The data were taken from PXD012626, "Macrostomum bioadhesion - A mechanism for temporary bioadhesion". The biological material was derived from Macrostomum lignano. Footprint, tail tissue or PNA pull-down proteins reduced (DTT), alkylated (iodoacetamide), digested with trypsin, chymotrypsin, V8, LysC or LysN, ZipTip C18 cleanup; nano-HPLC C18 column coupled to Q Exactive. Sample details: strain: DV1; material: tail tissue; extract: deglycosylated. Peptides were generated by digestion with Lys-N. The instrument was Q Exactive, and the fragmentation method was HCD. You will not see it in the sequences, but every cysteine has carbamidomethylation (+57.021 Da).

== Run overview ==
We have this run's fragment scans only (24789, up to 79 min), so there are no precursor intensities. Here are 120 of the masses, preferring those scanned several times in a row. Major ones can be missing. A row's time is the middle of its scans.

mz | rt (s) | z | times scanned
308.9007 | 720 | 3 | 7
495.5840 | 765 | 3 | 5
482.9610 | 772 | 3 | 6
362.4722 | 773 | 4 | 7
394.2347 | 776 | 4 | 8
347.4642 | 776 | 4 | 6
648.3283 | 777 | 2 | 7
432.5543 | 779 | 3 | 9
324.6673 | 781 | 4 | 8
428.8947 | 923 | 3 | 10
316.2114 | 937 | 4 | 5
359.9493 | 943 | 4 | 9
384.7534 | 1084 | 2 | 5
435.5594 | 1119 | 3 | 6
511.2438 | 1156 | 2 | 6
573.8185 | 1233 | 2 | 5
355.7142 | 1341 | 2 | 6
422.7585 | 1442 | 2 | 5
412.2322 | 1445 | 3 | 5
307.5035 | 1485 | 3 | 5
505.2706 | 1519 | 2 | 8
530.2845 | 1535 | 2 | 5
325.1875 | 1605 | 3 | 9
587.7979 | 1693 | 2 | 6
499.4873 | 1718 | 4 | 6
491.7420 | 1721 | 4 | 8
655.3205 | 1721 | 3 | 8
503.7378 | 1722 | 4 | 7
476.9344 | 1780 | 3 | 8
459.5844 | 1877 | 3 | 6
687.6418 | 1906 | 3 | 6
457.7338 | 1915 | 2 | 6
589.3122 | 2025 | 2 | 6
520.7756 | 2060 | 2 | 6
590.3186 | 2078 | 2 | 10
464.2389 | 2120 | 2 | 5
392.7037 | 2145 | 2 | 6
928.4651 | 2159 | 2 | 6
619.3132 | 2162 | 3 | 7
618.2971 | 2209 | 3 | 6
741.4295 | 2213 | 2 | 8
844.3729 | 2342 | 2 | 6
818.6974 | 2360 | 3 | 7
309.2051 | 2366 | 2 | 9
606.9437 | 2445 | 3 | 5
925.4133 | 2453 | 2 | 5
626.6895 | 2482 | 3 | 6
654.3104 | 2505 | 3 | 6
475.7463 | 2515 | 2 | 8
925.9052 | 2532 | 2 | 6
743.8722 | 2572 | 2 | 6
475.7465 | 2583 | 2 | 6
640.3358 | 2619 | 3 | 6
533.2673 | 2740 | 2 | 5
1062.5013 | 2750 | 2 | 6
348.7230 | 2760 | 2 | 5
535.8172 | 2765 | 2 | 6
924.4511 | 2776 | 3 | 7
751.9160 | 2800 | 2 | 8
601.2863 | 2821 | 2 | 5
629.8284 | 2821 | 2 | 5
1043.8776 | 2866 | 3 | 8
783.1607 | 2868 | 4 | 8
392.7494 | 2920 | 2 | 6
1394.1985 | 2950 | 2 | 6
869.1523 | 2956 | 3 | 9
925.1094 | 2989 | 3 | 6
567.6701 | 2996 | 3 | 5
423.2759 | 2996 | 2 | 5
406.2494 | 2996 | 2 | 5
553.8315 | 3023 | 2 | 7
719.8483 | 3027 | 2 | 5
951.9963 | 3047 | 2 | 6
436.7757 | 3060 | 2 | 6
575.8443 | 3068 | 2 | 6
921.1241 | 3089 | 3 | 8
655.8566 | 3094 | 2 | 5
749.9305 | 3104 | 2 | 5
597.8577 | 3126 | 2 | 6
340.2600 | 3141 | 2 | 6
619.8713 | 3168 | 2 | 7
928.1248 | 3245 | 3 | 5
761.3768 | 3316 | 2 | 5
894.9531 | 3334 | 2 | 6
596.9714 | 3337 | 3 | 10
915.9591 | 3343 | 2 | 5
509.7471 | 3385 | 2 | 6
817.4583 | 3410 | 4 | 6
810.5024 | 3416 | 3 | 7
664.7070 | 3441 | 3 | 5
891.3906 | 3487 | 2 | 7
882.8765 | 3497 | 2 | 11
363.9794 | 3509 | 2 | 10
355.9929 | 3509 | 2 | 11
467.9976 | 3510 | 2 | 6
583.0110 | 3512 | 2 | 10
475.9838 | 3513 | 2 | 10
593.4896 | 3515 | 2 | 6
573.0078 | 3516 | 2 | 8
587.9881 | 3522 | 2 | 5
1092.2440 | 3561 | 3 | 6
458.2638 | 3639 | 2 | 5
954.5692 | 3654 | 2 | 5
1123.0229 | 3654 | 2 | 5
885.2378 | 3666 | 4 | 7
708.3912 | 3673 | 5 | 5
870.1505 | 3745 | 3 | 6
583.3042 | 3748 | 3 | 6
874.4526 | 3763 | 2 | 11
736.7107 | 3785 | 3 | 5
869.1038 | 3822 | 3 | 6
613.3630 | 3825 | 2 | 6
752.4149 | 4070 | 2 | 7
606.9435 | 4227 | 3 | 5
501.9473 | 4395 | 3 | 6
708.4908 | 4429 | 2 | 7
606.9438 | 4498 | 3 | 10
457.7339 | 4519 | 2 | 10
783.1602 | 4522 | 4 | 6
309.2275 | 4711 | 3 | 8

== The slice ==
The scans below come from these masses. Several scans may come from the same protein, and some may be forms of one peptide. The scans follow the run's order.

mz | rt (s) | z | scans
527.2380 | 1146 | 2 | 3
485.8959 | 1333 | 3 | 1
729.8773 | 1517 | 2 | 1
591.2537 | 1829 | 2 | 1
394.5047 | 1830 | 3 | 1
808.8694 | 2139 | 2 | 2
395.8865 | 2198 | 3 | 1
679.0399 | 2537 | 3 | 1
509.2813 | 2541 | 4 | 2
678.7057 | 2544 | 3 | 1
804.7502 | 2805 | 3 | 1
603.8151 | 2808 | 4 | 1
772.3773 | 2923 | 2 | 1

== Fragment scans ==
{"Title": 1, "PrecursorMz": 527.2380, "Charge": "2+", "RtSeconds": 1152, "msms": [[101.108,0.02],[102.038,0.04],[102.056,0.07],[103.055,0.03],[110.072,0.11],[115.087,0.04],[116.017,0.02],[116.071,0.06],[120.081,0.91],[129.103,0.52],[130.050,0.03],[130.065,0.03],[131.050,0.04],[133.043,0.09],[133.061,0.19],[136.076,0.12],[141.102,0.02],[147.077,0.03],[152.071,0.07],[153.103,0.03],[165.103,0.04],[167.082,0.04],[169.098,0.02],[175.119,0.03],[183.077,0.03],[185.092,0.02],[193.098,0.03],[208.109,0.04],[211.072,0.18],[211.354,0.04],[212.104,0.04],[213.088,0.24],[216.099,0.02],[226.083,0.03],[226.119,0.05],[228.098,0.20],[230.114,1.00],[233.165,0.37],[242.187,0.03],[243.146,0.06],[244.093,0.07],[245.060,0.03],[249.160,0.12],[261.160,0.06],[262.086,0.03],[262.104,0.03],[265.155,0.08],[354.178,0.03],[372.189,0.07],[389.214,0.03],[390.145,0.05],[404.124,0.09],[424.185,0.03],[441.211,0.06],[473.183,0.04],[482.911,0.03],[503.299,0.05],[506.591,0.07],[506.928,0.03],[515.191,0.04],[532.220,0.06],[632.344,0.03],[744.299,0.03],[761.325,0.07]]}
Top candidate: not identified

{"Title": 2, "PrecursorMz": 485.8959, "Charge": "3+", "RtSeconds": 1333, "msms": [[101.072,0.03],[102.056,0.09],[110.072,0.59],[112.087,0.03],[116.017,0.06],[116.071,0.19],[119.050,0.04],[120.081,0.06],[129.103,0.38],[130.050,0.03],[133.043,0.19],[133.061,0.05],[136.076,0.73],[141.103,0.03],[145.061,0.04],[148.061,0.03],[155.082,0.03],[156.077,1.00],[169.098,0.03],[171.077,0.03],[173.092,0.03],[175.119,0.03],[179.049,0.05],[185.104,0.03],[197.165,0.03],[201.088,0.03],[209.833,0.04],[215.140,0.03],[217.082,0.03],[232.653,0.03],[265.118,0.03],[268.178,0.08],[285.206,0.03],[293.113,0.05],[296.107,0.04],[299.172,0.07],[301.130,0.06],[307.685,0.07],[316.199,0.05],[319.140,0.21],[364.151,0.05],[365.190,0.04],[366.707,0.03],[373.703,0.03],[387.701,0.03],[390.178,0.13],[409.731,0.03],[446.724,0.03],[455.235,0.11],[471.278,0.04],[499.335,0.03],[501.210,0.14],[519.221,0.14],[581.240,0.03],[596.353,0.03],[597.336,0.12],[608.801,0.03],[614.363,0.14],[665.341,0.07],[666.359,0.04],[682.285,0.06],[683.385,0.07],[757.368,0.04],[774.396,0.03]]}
Top candidate: KRITDCYEAYH (99%)
Protein: Uncharacterized protein (BOX15_Mlig014936g1, A0A267G731)
Fragment annotation:
imm. E: 102.06
imm. H: 110.07
imm. R-NH3: 112.09
imm. C(cam): 133.04
imm. Y: 136.08
y1+: 156.08
internal EA-CO: 173.09
internal EA: 201.09
internal IT: 215.14
internal TD: 217.08
internal YE-CO: 265.12
b2-NH3+: 268.18
b2+: 285.21
internal YE: 293.11
b5-NH3++: 299.17
y2-H2O+: 301.13
b5++: 307.69
y2+: 319.14
internal YEA: 364.15
b6++: 387.70
y3+: 390.18
b4+: 499.34
y4-H2O+: 501.21
y4+: 519.22
b5-H2O+: 596.35
b5-NH3+: 597.34
b5+: 614.36
y5+: 682.29
b6-NH3+: 757.37
b6+: 774.40

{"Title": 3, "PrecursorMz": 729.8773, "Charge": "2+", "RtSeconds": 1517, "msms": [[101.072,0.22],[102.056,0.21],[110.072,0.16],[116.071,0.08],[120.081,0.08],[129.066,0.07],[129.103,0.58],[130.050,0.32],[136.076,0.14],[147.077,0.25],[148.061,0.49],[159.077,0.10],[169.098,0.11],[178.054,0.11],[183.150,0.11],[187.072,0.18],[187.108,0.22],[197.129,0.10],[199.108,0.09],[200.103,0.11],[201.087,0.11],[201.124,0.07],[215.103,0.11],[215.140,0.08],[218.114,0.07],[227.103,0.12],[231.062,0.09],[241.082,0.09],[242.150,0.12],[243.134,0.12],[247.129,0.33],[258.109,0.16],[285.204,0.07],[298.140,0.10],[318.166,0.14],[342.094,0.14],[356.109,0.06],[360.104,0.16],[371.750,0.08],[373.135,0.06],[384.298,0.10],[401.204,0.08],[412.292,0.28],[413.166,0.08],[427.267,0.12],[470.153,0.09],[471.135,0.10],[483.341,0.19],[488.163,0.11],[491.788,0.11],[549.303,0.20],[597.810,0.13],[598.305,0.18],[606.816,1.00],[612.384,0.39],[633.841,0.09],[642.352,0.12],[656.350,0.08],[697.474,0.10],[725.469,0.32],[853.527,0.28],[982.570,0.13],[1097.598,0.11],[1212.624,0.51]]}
Top candidate: KRVVEIQEDDVE (99%)
Protein: Mitochondrial import receptor subunit TOM20 homolog (BOX15_Mlig018642g4, A0A267DZ14)
Fragment annotation:
imm. Q: 101.07
imm. E: 102.06
y1-H2O+: 130.05
y1+: 148.06
internal DV-CO: 187.11
internal DV: 215.10
internal EI-CO: 215.14
internal DD: 231.06
internal IQ: 242.15
internal EI: 243.13
y2+: 247.13
internal QE: 258.11
b2+: 285.20
internal EDD-H2O: 342.09
internal EDD: 360.10
internal QED: 373.14
b7++: 427.27
b4+: 483.34
internal QEDD: 488.16
b8++: 491.79
b9++: 549.30
b10-H2O++: 597.81
b10-NH3++: 598.31
b10++: 606.82
b5+: 612.38
b11++: 656.35
a6+: 697.47
b6+: 725.47
b7+: 853.53
b8+: 982.57
b9+: 1097.60
b10+: 1212.62

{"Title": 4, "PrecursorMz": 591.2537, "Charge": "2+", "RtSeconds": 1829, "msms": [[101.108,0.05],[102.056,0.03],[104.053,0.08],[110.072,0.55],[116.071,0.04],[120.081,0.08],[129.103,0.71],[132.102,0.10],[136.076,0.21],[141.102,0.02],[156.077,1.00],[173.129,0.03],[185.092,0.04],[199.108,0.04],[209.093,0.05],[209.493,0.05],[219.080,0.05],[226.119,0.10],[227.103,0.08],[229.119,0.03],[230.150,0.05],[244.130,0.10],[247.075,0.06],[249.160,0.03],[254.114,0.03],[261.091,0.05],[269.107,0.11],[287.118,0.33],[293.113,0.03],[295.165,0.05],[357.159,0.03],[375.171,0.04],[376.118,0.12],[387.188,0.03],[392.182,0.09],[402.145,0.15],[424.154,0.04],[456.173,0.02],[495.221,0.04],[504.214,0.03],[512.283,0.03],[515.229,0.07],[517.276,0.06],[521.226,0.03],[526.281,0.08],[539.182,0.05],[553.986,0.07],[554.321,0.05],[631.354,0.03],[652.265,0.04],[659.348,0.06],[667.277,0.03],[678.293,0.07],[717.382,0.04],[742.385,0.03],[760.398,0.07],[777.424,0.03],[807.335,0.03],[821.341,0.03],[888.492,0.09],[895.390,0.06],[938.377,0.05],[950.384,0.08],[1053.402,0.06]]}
Top candidate: KDMEYLDMH (99%)
Protein: Uncharacterized protein (BOX15_Mlig014936g1, A0A267G731)
Fragment annotation:
a1+: 101.11
imm. E: 102.06
imm. M: 104.05
imm. H: 110.07
imm. Y: 136.08
y1+: 156.08
internal DM-CO: 219.08
b2-H2O+: 226.12
b2-NH3+: 227.10
internal LD: 229.12
b2+: 244.13
internal DM: 247.08
internal ME: 261.09
y2-H2O+: 269.11
y2+: 287.12
internal EY: 293.11
b3-H2O+: 357.16
b3+: 375.17
internal DME: 376.12
internal YLD: 392.18
y3+: 402.15
internal MEY: 424.15
b4+: 504.21
y4+: 515.23
internal EYLD: 521.23
internal DMEY: 539.18
b5+: 667.28
y5+: 678.29
y6+: 807.34
b7+: 895.39
y7+: 938.38
y8+: 1053.40

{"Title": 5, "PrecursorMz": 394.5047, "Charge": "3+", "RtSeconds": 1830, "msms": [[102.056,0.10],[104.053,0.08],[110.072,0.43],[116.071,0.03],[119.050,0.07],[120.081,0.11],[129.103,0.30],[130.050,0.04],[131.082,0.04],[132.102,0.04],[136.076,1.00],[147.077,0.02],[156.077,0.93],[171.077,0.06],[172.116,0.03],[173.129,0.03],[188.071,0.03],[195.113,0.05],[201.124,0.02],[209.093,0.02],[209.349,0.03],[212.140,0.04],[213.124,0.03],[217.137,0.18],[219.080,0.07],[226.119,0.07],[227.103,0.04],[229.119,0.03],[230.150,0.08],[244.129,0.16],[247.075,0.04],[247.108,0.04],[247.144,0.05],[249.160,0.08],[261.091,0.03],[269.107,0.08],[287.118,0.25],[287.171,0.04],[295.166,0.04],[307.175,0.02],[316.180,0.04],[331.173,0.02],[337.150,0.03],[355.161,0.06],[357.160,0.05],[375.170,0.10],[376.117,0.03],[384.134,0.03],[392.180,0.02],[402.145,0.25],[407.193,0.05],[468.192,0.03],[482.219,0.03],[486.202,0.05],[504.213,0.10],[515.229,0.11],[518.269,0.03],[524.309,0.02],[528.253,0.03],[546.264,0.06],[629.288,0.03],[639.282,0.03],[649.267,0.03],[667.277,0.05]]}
The same neutral mass as scan 4, at another charge and at about the same time. The peaks in common include that scan's b2+, b3+, b4+, b5+, y1+, y2+, y3+ and y4+.
Top candidate: KDMEYLDMH (99%)
Protein: Uncharacterized protein (BOX15_Mlig014936g1, A0A267G731)
Fragment annotation:
imm. E: 102.06
imm. M: 104.05
imm. H: 110.07
imm. Y: 136.08
y1+: 156.08
internal LD-CO: 201.12
internal DM-CO: 219.08
b2-H2O+: 226.12
b2-NH3+: 227.10
internal LD: 229.12
b2+: 244.13
internal DM: 247.08
internal ME: 261.09
y2-H2O+: 269.11
y2+: 287.12
b3-H2O+: 357.16
b3+: 375.17
internal DME: 376.12
y3-H2O+: 384.13
internal YLD: 392.18
y3+: 402.15
b4-H2O+: 486.20
b4+: 504.21
y4+: 515.23
a5+: 639.28
b5-H2O+: 649.27
b5+: 667.28

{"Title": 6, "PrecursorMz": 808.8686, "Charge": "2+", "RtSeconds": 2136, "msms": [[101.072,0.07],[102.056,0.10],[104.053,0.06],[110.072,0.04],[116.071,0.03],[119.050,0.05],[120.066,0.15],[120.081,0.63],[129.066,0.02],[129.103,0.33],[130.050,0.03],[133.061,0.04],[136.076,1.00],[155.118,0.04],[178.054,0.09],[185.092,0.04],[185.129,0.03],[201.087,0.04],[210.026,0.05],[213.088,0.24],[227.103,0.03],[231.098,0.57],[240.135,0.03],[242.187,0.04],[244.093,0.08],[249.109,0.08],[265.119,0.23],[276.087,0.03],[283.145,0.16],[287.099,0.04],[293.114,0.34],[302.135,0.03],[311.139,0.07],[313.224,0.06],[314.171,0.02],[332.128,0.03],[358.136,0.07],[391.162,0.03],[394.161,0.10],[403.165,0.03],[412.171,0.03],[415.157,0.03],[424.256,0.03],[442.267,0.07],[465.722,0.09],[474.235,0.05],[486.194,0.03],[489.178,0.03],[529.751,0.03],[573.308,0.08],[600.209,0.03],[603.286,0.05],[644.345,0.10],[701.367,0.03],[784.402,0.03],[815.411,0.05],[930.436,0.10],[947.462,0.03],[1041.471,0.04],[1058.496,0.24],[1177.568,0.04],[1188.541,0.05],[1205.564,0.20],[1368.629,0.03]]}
Top candidate: KLAEMAGNDQFYET (99%)
Protein: Uncharacterized protein (BOX15_Mlig014936g1, A0A267G731)
Fragment annotation:
imm. Q: 101.07
y1-H2O+: 102.06
imm. M: 104.05
y1+: 120.07
imm. F: 120.08
internal AG: 129.07
imm. Y: 136.08
internal LA: 185.13
internal AE: 201.09
y2-H2O+: 231.10
b2+: 242.19
internal DQ: 244.09
y2+: 249.11
internal YE-CO: 265.12
internal FY-CO: 283.15
internal GND: 287.10
internal YE: 293.11
internal FY: 311.14
b3+: 313.22
internal LAE: 314.17
internal AEM: 332.13
internal NDQ: 358.14
internal DQF: 391.16
y3-H2O+: 394.16
internal AEMA: 403.17
y3+: 412.17
internal GNDQ: 415.16
b4-H2O+: 424.26
b4+: 442.27
b9++: 465.72
b10++: 529.75
b5+: 573.31
b11++: 603.29
b6+: 644.35
b7+: 701.37
b8+: 815.41
b9+: 930.44
b10-NH3+: 1041.47
b10+: 1058.50
a11+: 1177.57
b11-NH3+: 1188.54
b11+: 1205.56
b12+: 1368.63

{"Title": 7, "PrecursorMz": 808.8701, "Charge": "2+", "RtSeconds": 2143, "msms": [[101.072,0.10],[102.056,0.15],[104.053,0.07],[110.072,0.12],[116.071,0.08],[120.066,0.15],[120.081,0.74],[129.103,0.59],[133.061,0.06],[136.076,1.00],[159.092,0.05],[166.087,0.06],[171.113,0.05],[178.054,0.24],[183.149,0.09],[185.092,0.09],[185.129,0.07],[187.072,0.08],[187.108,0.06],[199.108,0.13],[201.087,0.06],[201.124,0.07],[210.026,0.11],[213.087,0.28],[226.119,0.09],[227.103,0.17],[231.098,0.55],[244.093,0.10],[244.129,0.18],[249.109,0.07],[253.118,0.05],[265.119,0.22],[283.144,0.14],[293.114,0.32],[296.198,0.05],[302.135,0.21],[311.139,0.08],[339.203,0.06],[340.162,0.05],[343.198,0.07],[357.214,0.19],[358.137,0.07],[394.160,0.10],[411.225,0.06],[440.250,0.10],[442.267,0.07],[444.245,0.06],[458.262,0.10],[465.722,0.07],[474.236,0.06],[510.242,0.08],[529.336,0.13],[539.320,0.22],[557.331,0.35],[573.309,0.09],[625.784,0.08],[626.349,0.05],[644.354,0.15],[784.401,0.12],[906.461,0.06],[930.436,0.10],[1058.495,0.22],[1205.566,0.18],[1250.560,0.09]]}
The same precursor as scan 6 and at about the same time. Recurring here: that scan's b4+, b5+, b9+, b9++, b10+, b11+, y1+ and y2+.
Top candidate: KLAEMAGNDQFYET (99%)
Protein: Uncharacterized protein (BOX15_Mlig014936g1, A0A267G731)
Fragment annotation:
imm. Q: 101.07
y1-H2O+: 102.06
imm. M: 104.05
y1+: 120.07
imm. F: 120.08
imm. Y: 136.08
y2-H2O+: 231.10
y2+: 249.11
b3-NH3+: 296.20
internal NDQ: 358.14
y3-H2O+: 394.16
b4+: 442.27
b9++: 465.72
b5+: 573.31
b9+: 930.44
b10+: 1058.50
b11+: 1205.57

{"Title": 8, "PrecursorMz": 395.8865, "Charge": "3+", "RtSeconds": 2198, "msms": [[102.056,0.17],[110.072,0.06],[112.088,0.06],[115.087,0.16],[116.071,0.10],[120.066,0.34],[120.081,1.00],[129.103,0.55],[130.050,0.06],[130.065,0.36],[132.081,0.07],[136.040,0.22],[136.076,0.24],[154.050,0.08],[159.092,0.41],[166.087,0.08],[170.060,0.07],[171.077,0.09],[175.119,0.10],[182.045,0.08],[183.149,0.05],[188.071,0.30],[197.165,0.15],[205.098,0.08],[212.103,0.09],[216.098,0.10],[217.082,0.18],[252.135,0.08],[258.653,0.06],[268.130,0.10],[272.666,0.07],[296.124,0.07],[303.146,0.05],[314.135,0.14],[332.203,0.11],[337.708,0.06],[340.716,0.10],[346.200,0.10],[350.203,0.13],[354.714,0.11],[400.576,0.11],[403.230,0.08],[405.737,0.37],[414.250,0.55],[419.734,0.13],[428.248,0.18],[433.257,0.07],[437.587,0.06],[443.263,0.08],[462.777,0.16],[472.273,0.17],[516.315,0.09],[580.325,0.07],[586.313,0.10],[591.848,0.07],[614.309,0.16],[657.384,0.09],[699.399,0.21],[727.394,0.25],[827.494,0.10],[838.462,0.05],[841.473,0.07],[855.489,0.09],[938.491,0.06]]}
Top candidate: KLYRFFPNT (90%)
Protein: Uncharacterized protein (BOX15_Mlig014936g1, A0A267G731)
Fragment annotation:
y1-H2O+: 102.06
imm. R-NH3: 112.09
y1+: 120.07
imm. F: 120.08
imm. Y: 136.08
y2-H2O+: 216.10
y2-NH3+: 217.08
b4-NH3++: 272.67
y3-NH3+: 314.14
b5-NH3++: 346.20
b5++: 354.71
b6-NH3++: 419.73
b6++: 428.25
internal LYR: 433.26
internal LYRF: 580.33
internal YRFF: 614.31
a6+: 827.49
b6-NH3+: 838.46
b6+: 855.49

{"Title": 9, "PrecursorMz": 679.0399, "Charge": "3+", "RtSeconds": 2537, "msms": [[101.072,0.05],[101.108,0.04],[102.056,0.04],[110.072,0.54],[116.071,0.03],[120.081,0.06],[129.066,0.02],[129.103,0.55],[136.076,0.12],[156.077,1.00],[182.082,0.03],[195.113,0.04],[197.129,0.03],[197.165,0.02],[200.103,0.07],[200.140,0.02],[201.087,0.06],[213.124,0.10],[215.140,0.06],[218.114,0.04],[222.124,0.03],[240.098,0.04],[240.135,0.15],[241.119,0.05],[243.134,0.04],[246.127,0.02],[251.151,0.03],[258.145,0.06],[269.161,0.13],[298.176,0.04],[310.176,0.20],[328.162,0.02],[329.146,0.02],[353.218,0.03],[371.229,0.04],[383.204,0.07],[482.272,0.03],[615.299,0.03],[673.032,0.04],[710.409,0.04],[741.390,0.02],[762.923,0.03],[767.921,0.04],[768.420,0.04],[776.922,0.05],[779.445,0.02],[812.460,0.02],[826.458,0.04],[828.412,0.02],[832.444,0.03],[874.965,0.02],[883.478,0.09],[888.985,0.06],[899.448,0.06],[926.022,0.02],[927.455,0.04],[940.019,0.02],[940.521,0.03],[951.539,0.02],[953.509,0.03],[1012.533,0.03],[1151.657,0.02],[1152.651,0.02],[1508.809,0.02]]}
Top candidate: KELEDSLGNLRSPLVNLH as its M+1 isotope (99%)
Protein: Uncharacterized protein (BOX15_Mlig014936g1, A0A267G731)
Fragment annotation:
a1+: 101.11
imm. E: 102.06
imm. H: 110.07
y1+: 156.08
internal EL-CO: 215.14
b2-H2O+: 240.14
b2-NH3+: 241.12
internal EL: 243.13
y2-H2O+: 251.15
b2+: 258.15
y2+: 269.16
internal SPL: 298.18
b3-H2O+: 353.22
b3+: 371.23
y3+: 383.20
y4+: 482.27
b5+: 615.30
precursor-NH3+++: 673.03
y13++: 710.41
y14++: 767.92
y14++ isotope: 768.42
b14++: 776.92
y7+: 779.45
b15++: 826.46
y15++: 832.44
b16-NH3++: 874.97
b16++: 883.48
y16++: 888.99
b17++: 940.02
b17++ isotope: 940.52
y17++: 953.51

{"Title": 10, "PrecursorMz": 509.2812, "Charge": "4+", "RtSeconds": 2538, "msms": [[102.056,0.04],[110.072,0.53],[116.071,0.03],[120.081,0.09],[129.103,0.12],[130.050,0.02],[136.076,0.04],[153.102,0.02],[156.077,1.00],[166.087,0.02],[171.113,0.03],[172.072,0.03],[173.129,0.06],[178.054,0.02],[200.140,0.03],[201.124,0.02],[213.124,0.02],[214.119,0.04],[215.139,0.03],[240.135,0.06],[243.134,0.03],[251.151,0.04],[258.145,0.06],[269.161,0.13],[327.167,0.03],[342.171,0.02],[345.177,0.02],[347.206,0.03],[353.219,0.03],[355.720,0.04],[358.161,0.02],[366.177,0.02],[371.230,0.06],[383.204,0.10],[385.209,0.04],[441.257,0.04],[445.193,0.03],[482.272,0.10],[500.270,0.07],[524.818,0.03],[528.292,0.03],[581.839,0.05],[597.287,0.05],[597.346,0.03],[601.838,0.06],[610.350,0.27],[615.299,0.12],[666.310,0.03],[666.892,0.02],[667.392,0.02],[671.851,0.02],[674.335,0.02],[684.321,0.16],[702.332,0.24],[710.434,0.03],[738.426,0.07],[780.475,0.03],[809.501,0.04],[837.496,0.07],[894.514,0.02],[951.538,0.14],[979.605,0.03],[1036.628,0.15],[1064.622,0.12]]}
Top candidate: KELEDSLGNLRSPLVNLH (99%)
Protein: Uncharacterized protein (BOX15_Mlig014936g1, A0A267G731)
Fragment annotation:
imm. E: 102.06
imm. H: 110.07
y1+: 156.08
internal LG: 171.11
internal GN: 172.07
internal SL-CO: 173.13
internal SL: 201.12
internal VN: 214.12
internal EL-CO: 215.14
b2-H2O+: 240.14
internal EL: 243.13
y2-H2O+: 251.15
b2+: 258.15
y2+: 269.16
b3-H2O+: 353.22
internal LED: 358.16
y3-NH3+: 366.18
b3+: 371.23
y3+: 383.20
internal GNLR: 441.26
internal LEDS: 445.19
y4+: 482.27
b4+: 500.27
y9++: 524.82
y10++: 581.84
b5-H2O+: 597.29
y11-NH3++: 601.84
y11++: 610.35
b5+: 615.30
y12++: 666.89
y12++ isotope: 667.39
b12++: 671.85
a6+: 674.34
b6-H2O+: 684.32
b6+: 702.33

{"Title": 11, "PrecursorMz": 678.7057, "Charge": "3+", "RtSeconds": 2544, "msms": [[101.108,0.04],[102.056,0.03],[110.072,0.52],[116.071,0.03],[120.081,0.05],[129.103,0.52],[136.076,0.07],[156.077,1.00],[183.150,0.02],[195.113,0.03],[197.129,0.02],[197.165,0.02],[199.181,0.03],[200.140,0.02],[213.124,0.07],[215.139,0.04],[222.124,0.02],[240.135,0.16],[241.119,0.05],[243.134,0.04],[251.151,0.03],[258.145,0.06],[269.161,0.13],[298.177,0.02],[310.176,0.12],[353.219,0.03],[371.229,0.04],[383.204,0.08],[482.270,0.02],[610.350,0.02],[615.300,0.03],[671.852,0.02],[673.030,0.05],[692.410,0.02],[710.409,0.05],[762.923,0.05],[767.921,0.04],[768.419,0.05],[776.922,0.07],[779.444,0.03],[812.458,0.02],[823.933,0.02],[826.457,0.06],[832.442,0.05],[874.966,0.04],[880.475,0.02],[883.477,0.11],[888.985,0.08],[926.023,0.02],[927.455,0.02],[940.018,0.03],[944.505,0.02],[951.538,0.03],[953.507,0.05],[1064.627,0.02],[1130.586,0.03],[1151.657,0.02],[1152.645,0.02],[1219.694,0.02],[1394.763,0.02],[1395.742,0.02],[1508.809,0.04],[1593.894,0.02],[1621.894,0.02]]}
The same neutral mass as scan 10, at another charge and at about the same time. Recurring here: scan 10's b3+, b5+, b12++, y1+, y2+, y3+, y4+ and y11++.
Top candidate: KELEDSLGNLRSPLVNLH (99%)
Protein: Uncharacterized protein (BOX15_Mlig014936g1, A0A267G731)
Fragment annotation:
a1+: 101.11
imm. E: 102.06
imm. H: 110.07
y1+: 156.08
internal EL-CO: 215.14
b2-H2O+: 240.14
b2-NH3+: 241.12
internal EL: 243.13
y2-H2O+: 251.15
b2+: 258.15
y2+: 269.16
internal SPL: 298.18
b3-H2O+: 353.22
b3+: 371.23
y3+: 383.20
y4+: 482.27
y11++: 610.35
b5+: 615.30
b12++: 671.85
precursor-NH3+++: 673.03
y6+: 692.41
y13++: 710.41
y14++: 767.92
y14++ isotope: 768.42
b14++: 776.92
y7+: 779.44
y15-NH3++: 823.93
b15++: 826.46
y15++: 832.44
b16-NH3++: 874.97
y16-NH3++: 880.48
b16++: 883.48
y16++: 888.99
b17++: 940.02
y17-H2O++: 944.51
y17++: 953.51
y11+: 1219.69

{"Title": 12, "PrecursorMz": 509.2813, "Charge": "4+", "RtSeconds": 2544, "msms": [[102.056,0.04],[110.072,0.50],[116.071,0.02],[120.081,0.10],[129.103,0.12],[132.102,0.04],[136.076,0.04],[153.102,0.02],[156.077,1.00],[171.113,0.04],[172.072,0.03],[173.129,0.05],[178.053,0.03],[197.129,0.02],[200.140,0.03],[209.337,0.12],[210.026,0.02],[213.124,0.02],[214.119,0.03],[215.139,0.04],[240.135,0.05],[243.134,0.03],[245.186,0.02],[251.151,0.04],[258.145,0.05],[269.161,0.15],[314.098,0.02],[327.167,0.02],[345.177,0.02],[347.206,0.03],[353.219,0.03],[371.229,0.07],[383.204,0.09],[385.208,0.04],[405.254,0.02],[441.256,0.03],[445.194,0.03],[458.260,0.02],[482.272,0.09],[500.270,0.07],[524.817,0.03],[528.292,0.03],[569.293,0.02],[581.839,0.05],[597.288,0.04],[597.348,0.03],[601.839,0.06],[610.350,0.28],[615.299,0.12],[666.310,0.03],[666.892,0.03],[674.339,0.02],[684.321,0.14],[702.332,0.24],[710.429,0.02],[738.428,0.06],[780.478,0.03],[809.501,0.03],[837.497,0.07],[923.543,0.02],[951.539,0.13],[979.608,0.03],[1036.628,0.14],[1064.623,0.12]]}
Same precursor as scan 10 and at about the same time. Recurring here: that scan's y1+, y2+, y3+, y4+, y9++, y10++, y11++ and y12++.
Top candidate: KELEDSLGNLRSPLVNLH (99%)
Protein: Uncharacterized protein (BOX15_Mlig014936g1, A0A267G731)
Fragment annotation:
imm. E: 102.06
imm. H: 110.07
y1+: 156.08
internal LG: 171.11
internal GN: 172.07
internal VN: 214.12
internal EL-CO: 215.14
b2-H2O+: 240.14
internal EL: 243.13
y2-H2O+: 251.15
b2+: 258.15
y2+: 269.16
b3-H2O+: 353.22
b3+: 371.23
y3+: 383.20
internal GNLR: 441.26
internal LEDS: 445.19
y4+: 482.27
b4+: 500.27
y9++: 524.82
y10++: 581.84
b5-H2O+: 597.29
y11-NH3++: 601.84
y11++: 610.35
b5+: 615.30
y12++: 666.89
a6+: 674.34
b6-H2O+: 684.32
b6+: 702.33

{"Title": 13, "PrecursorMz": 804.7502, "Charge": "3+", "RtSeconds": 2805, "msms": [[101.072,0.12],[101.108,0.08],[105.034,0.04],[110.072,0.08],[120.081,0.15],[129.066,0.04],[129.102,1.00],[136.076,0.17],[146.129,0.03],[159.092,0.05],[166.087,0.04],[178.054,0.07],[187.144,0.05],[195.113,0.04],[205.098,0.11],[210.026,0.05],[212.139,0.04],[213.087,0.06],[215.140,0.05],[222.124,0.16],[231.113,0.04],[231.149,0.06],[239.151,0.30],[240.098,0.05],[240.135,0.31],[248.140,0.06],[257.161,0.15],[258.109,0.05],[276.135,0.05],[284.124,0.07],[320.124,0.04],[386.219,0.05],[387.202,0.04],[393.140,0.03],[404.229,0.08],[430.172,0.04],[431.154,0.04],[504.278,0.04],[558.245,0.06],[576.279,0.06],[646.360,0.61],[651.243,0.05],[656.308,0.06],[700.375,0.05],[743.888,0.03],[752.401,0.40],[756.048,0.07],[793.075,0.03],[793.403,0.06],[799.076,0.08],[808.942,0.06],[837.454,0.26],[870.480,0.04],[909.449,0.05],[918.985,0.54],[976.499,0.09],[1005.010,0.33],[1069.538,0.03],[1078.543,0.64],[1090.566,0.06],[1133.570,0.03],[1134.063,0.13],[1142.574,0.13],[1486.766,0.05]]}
Top candidate: KQFGDYGLPDALGYAVGRSRLE (90%)
Protein: Uncharacterized protein (BOX15_Mlig014936g1, A0A267G731)
Fragment annotation:
imm. Q: 101.07
a1+: 101.11
imm. F: 120.08
imm. Y: 136.08
internal FG: 205.10
internal PD: 213.09
b4-H2O++: 222.12
b2-H2O+: 239.15
b2-NH3+: 240.14
internal QF-CO: 248.14
b2+: 257.16
internal QF: 276.14
internal PDA: 284.12
internal FGD: 320.12
b3-H2O+: 386.22
b3-NH3+: 387.20
internal GDYG: 393.14
b3+: 404.23
y4+: 504.28
b5+: 576.28
y12++: 646.36
y6-NH3+: 700.38
y14-NH3++: 743.89
y14++: 752.40
precursor-NH3+++: 799.08
y15++: 808.94
y16++: 837.45
y8-NH3+: 870.48
b8+: 909.45
y17++: 918.99
y18++: 976.50
y19++: 1005.01
y20-H2O++: 1069.54
y20++: 1078.54
y10-NH3+: 1090.57
y21-H2O++: 1133.57
y21-NH3++: 1134.06
y21++: 1142.57
y14-NH3+: 1486.77

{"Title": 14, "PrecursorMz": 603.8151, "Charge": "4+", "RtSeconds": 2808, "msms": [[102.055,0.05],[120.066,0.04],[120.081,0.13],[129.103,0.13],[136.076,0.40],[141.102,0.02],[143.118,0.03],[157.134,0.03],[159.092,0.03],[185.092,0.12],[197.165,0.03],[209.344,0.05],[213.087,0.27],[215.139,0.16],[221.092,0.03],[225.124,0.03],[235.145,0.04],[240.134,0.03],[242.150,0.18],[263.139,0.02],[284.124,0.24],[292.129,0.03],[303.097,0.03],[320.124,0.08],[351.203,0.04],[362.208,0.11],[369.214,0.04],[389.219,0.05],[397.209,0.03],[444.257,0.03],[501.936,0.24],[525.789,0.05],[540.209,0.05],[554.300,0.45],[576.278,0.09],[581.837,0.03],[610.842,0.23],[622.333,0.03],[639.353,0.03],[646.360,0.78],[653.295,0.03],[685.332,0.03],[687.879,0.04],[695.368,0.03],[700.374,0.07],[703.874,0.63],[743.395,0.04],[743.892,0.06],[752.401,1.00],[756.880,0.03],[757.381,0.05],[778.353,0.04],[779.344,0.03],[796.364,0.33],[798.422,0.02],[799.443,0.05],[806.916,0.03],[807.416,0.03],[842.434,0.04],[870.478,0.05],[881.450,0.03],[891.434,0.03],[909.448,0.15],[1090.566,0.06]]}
Same neutral mass as scan 13, at another charge and at about the same time. Shared peaks include that scan's b5+, b8+, y12++ and y14++.
Top candidate: KQFGDYGLPDALGYAVGRSRLE (90%)
Protein: Uncharacterized protein (BOX15_Mlig014936g1, A0A267G731)
Fragment annotation:
imm. E: 102.06
imm. F: 120.08
imm. Y: 136.08
internal PD-CO: 185.09
internal PD: 213.09
internal YG: 221.09
b2-NH3+: 240.13
internal ALG: 242.15
internal PDA: 284.12
internal GYA: 292.13
internal FGD: 320.12
internal LPDA: 397.21
y8++: 444.26
y14+++: 501.94
y9++: 525.79
y10++: 554.30
b5+: 576.28
y11++: 610.84
y12++: 646.36
y6-NH3+: 700.37
y13++: 703.87
y14-H2O++: 743.40
y14-NH3++: 743.89
y14++: 752.40
b7-H2O+: 778.35
b7-NH3+: 779.34
b7+: 796.36
y7-NH3+: 799.44
y8-NH3+: 870.48
a8+: 881.45
b8-H2O+: 891.43
b8+: 909.45
y10-NH3+: 1090.57

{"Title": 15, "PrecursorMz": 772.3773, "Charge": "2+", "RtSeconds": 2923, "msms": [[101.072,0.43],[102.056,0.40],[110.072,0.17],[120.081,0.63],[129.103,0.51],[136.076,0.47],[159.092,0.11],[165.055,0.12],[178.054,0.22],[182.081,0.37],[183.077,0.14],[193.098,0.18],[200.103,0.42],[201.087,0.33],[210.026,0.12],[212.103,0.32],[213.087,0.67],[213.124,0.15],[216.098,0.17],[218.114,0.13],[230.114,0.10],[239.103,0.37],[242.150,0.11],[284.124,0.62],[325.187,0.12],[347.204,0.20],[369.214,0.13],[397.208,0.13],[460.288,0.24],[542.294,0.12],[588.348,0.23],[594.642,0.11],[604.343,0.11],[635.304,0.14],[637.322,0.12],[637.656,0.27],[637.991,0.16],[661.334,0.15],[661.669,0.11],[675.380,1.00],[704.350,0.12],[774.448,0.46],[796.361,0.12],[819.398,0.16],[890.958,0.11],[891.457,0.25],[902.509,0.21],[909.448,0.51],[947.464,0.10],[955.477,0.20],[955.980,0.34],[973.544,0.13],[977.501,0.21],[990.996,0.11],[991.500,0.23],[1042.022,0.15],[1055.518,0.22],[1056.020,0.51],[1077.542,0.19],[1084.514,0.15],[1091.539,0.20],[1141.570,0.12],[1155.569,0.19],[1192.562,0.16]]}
Top candidate: KQFGDYGLPDALGY (90%)
Protein: Uncharacterized protein (BOX15_Mlig014936g1, A0A267G731)
Fragment annotation:
imm. Q: 101.07
imm. F: 120.08
imm. Y: 136.08
y1+: 182.08
y2+: 239.10
y6+: 635.30
b7+: 796.36
b8+: 909.45
b11+: 1192.56

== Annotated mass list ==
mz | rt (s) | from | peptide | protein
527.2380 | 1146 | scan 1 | not assigned | -
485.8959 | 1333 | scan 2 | KRITDCYEAYH | Uncharacterized protein (A0A267G731)
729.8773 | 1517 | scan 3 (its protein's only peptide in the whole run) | KRVVEIQEDDVE | Mitochondrial import receptor subunit TOM20 homolog (A0A267DZ14) (rests on one peptide)
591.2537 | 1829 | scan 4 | KDMEYLDMH | Uncharacterized protein (A0A267G731)
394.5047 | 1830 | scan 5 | KDMEYLDMH | Uncharacterized protein (A0A267G731)
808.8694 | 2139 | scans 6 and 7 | KLAEMAGNDQFYET | Uncharacterized protein (A0A267G731)
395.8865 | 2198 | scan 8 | KLYRFFPNT | Uncharacterized protein (A0A267G731)
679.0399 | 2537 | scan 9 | KELEDSLGNLRSPLVNLH as its M+1 isotope | Uncharacterized protein (A0A267G731)
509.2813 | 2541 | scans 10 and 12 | KELEDSLGNLRSPLVNLH | Uncharacterized protein (A0A267G731)
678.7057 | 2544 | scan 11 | KELEDSLGNLRSPLVNLH | Uncharacterized protein (A0A267G731)
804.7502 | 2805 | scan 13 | KQFGDYGLPDALGYAVGRSRLE | Uncharacterized protein (A0A267G731)
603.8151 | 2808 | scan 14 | KQFGDYGLPDALGYAVGRSRLE | Uncharacterized protein (A0A267G731)
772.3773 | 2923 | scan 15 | KQFGDYGLPDALGY | Uncharacterized protein (A0A267G731)

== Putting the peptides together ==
- Scans 2, 4, 5, 6, 7, 8, 9, 10, 11, 12, 13, 14 and 15: 7 peptides of Uncharacterized protein (BOX15_Mlig014936g1, A0A267G731). These scans cover residues 75-83, 86-130, 188-198 and 243-260 of its 260 residues.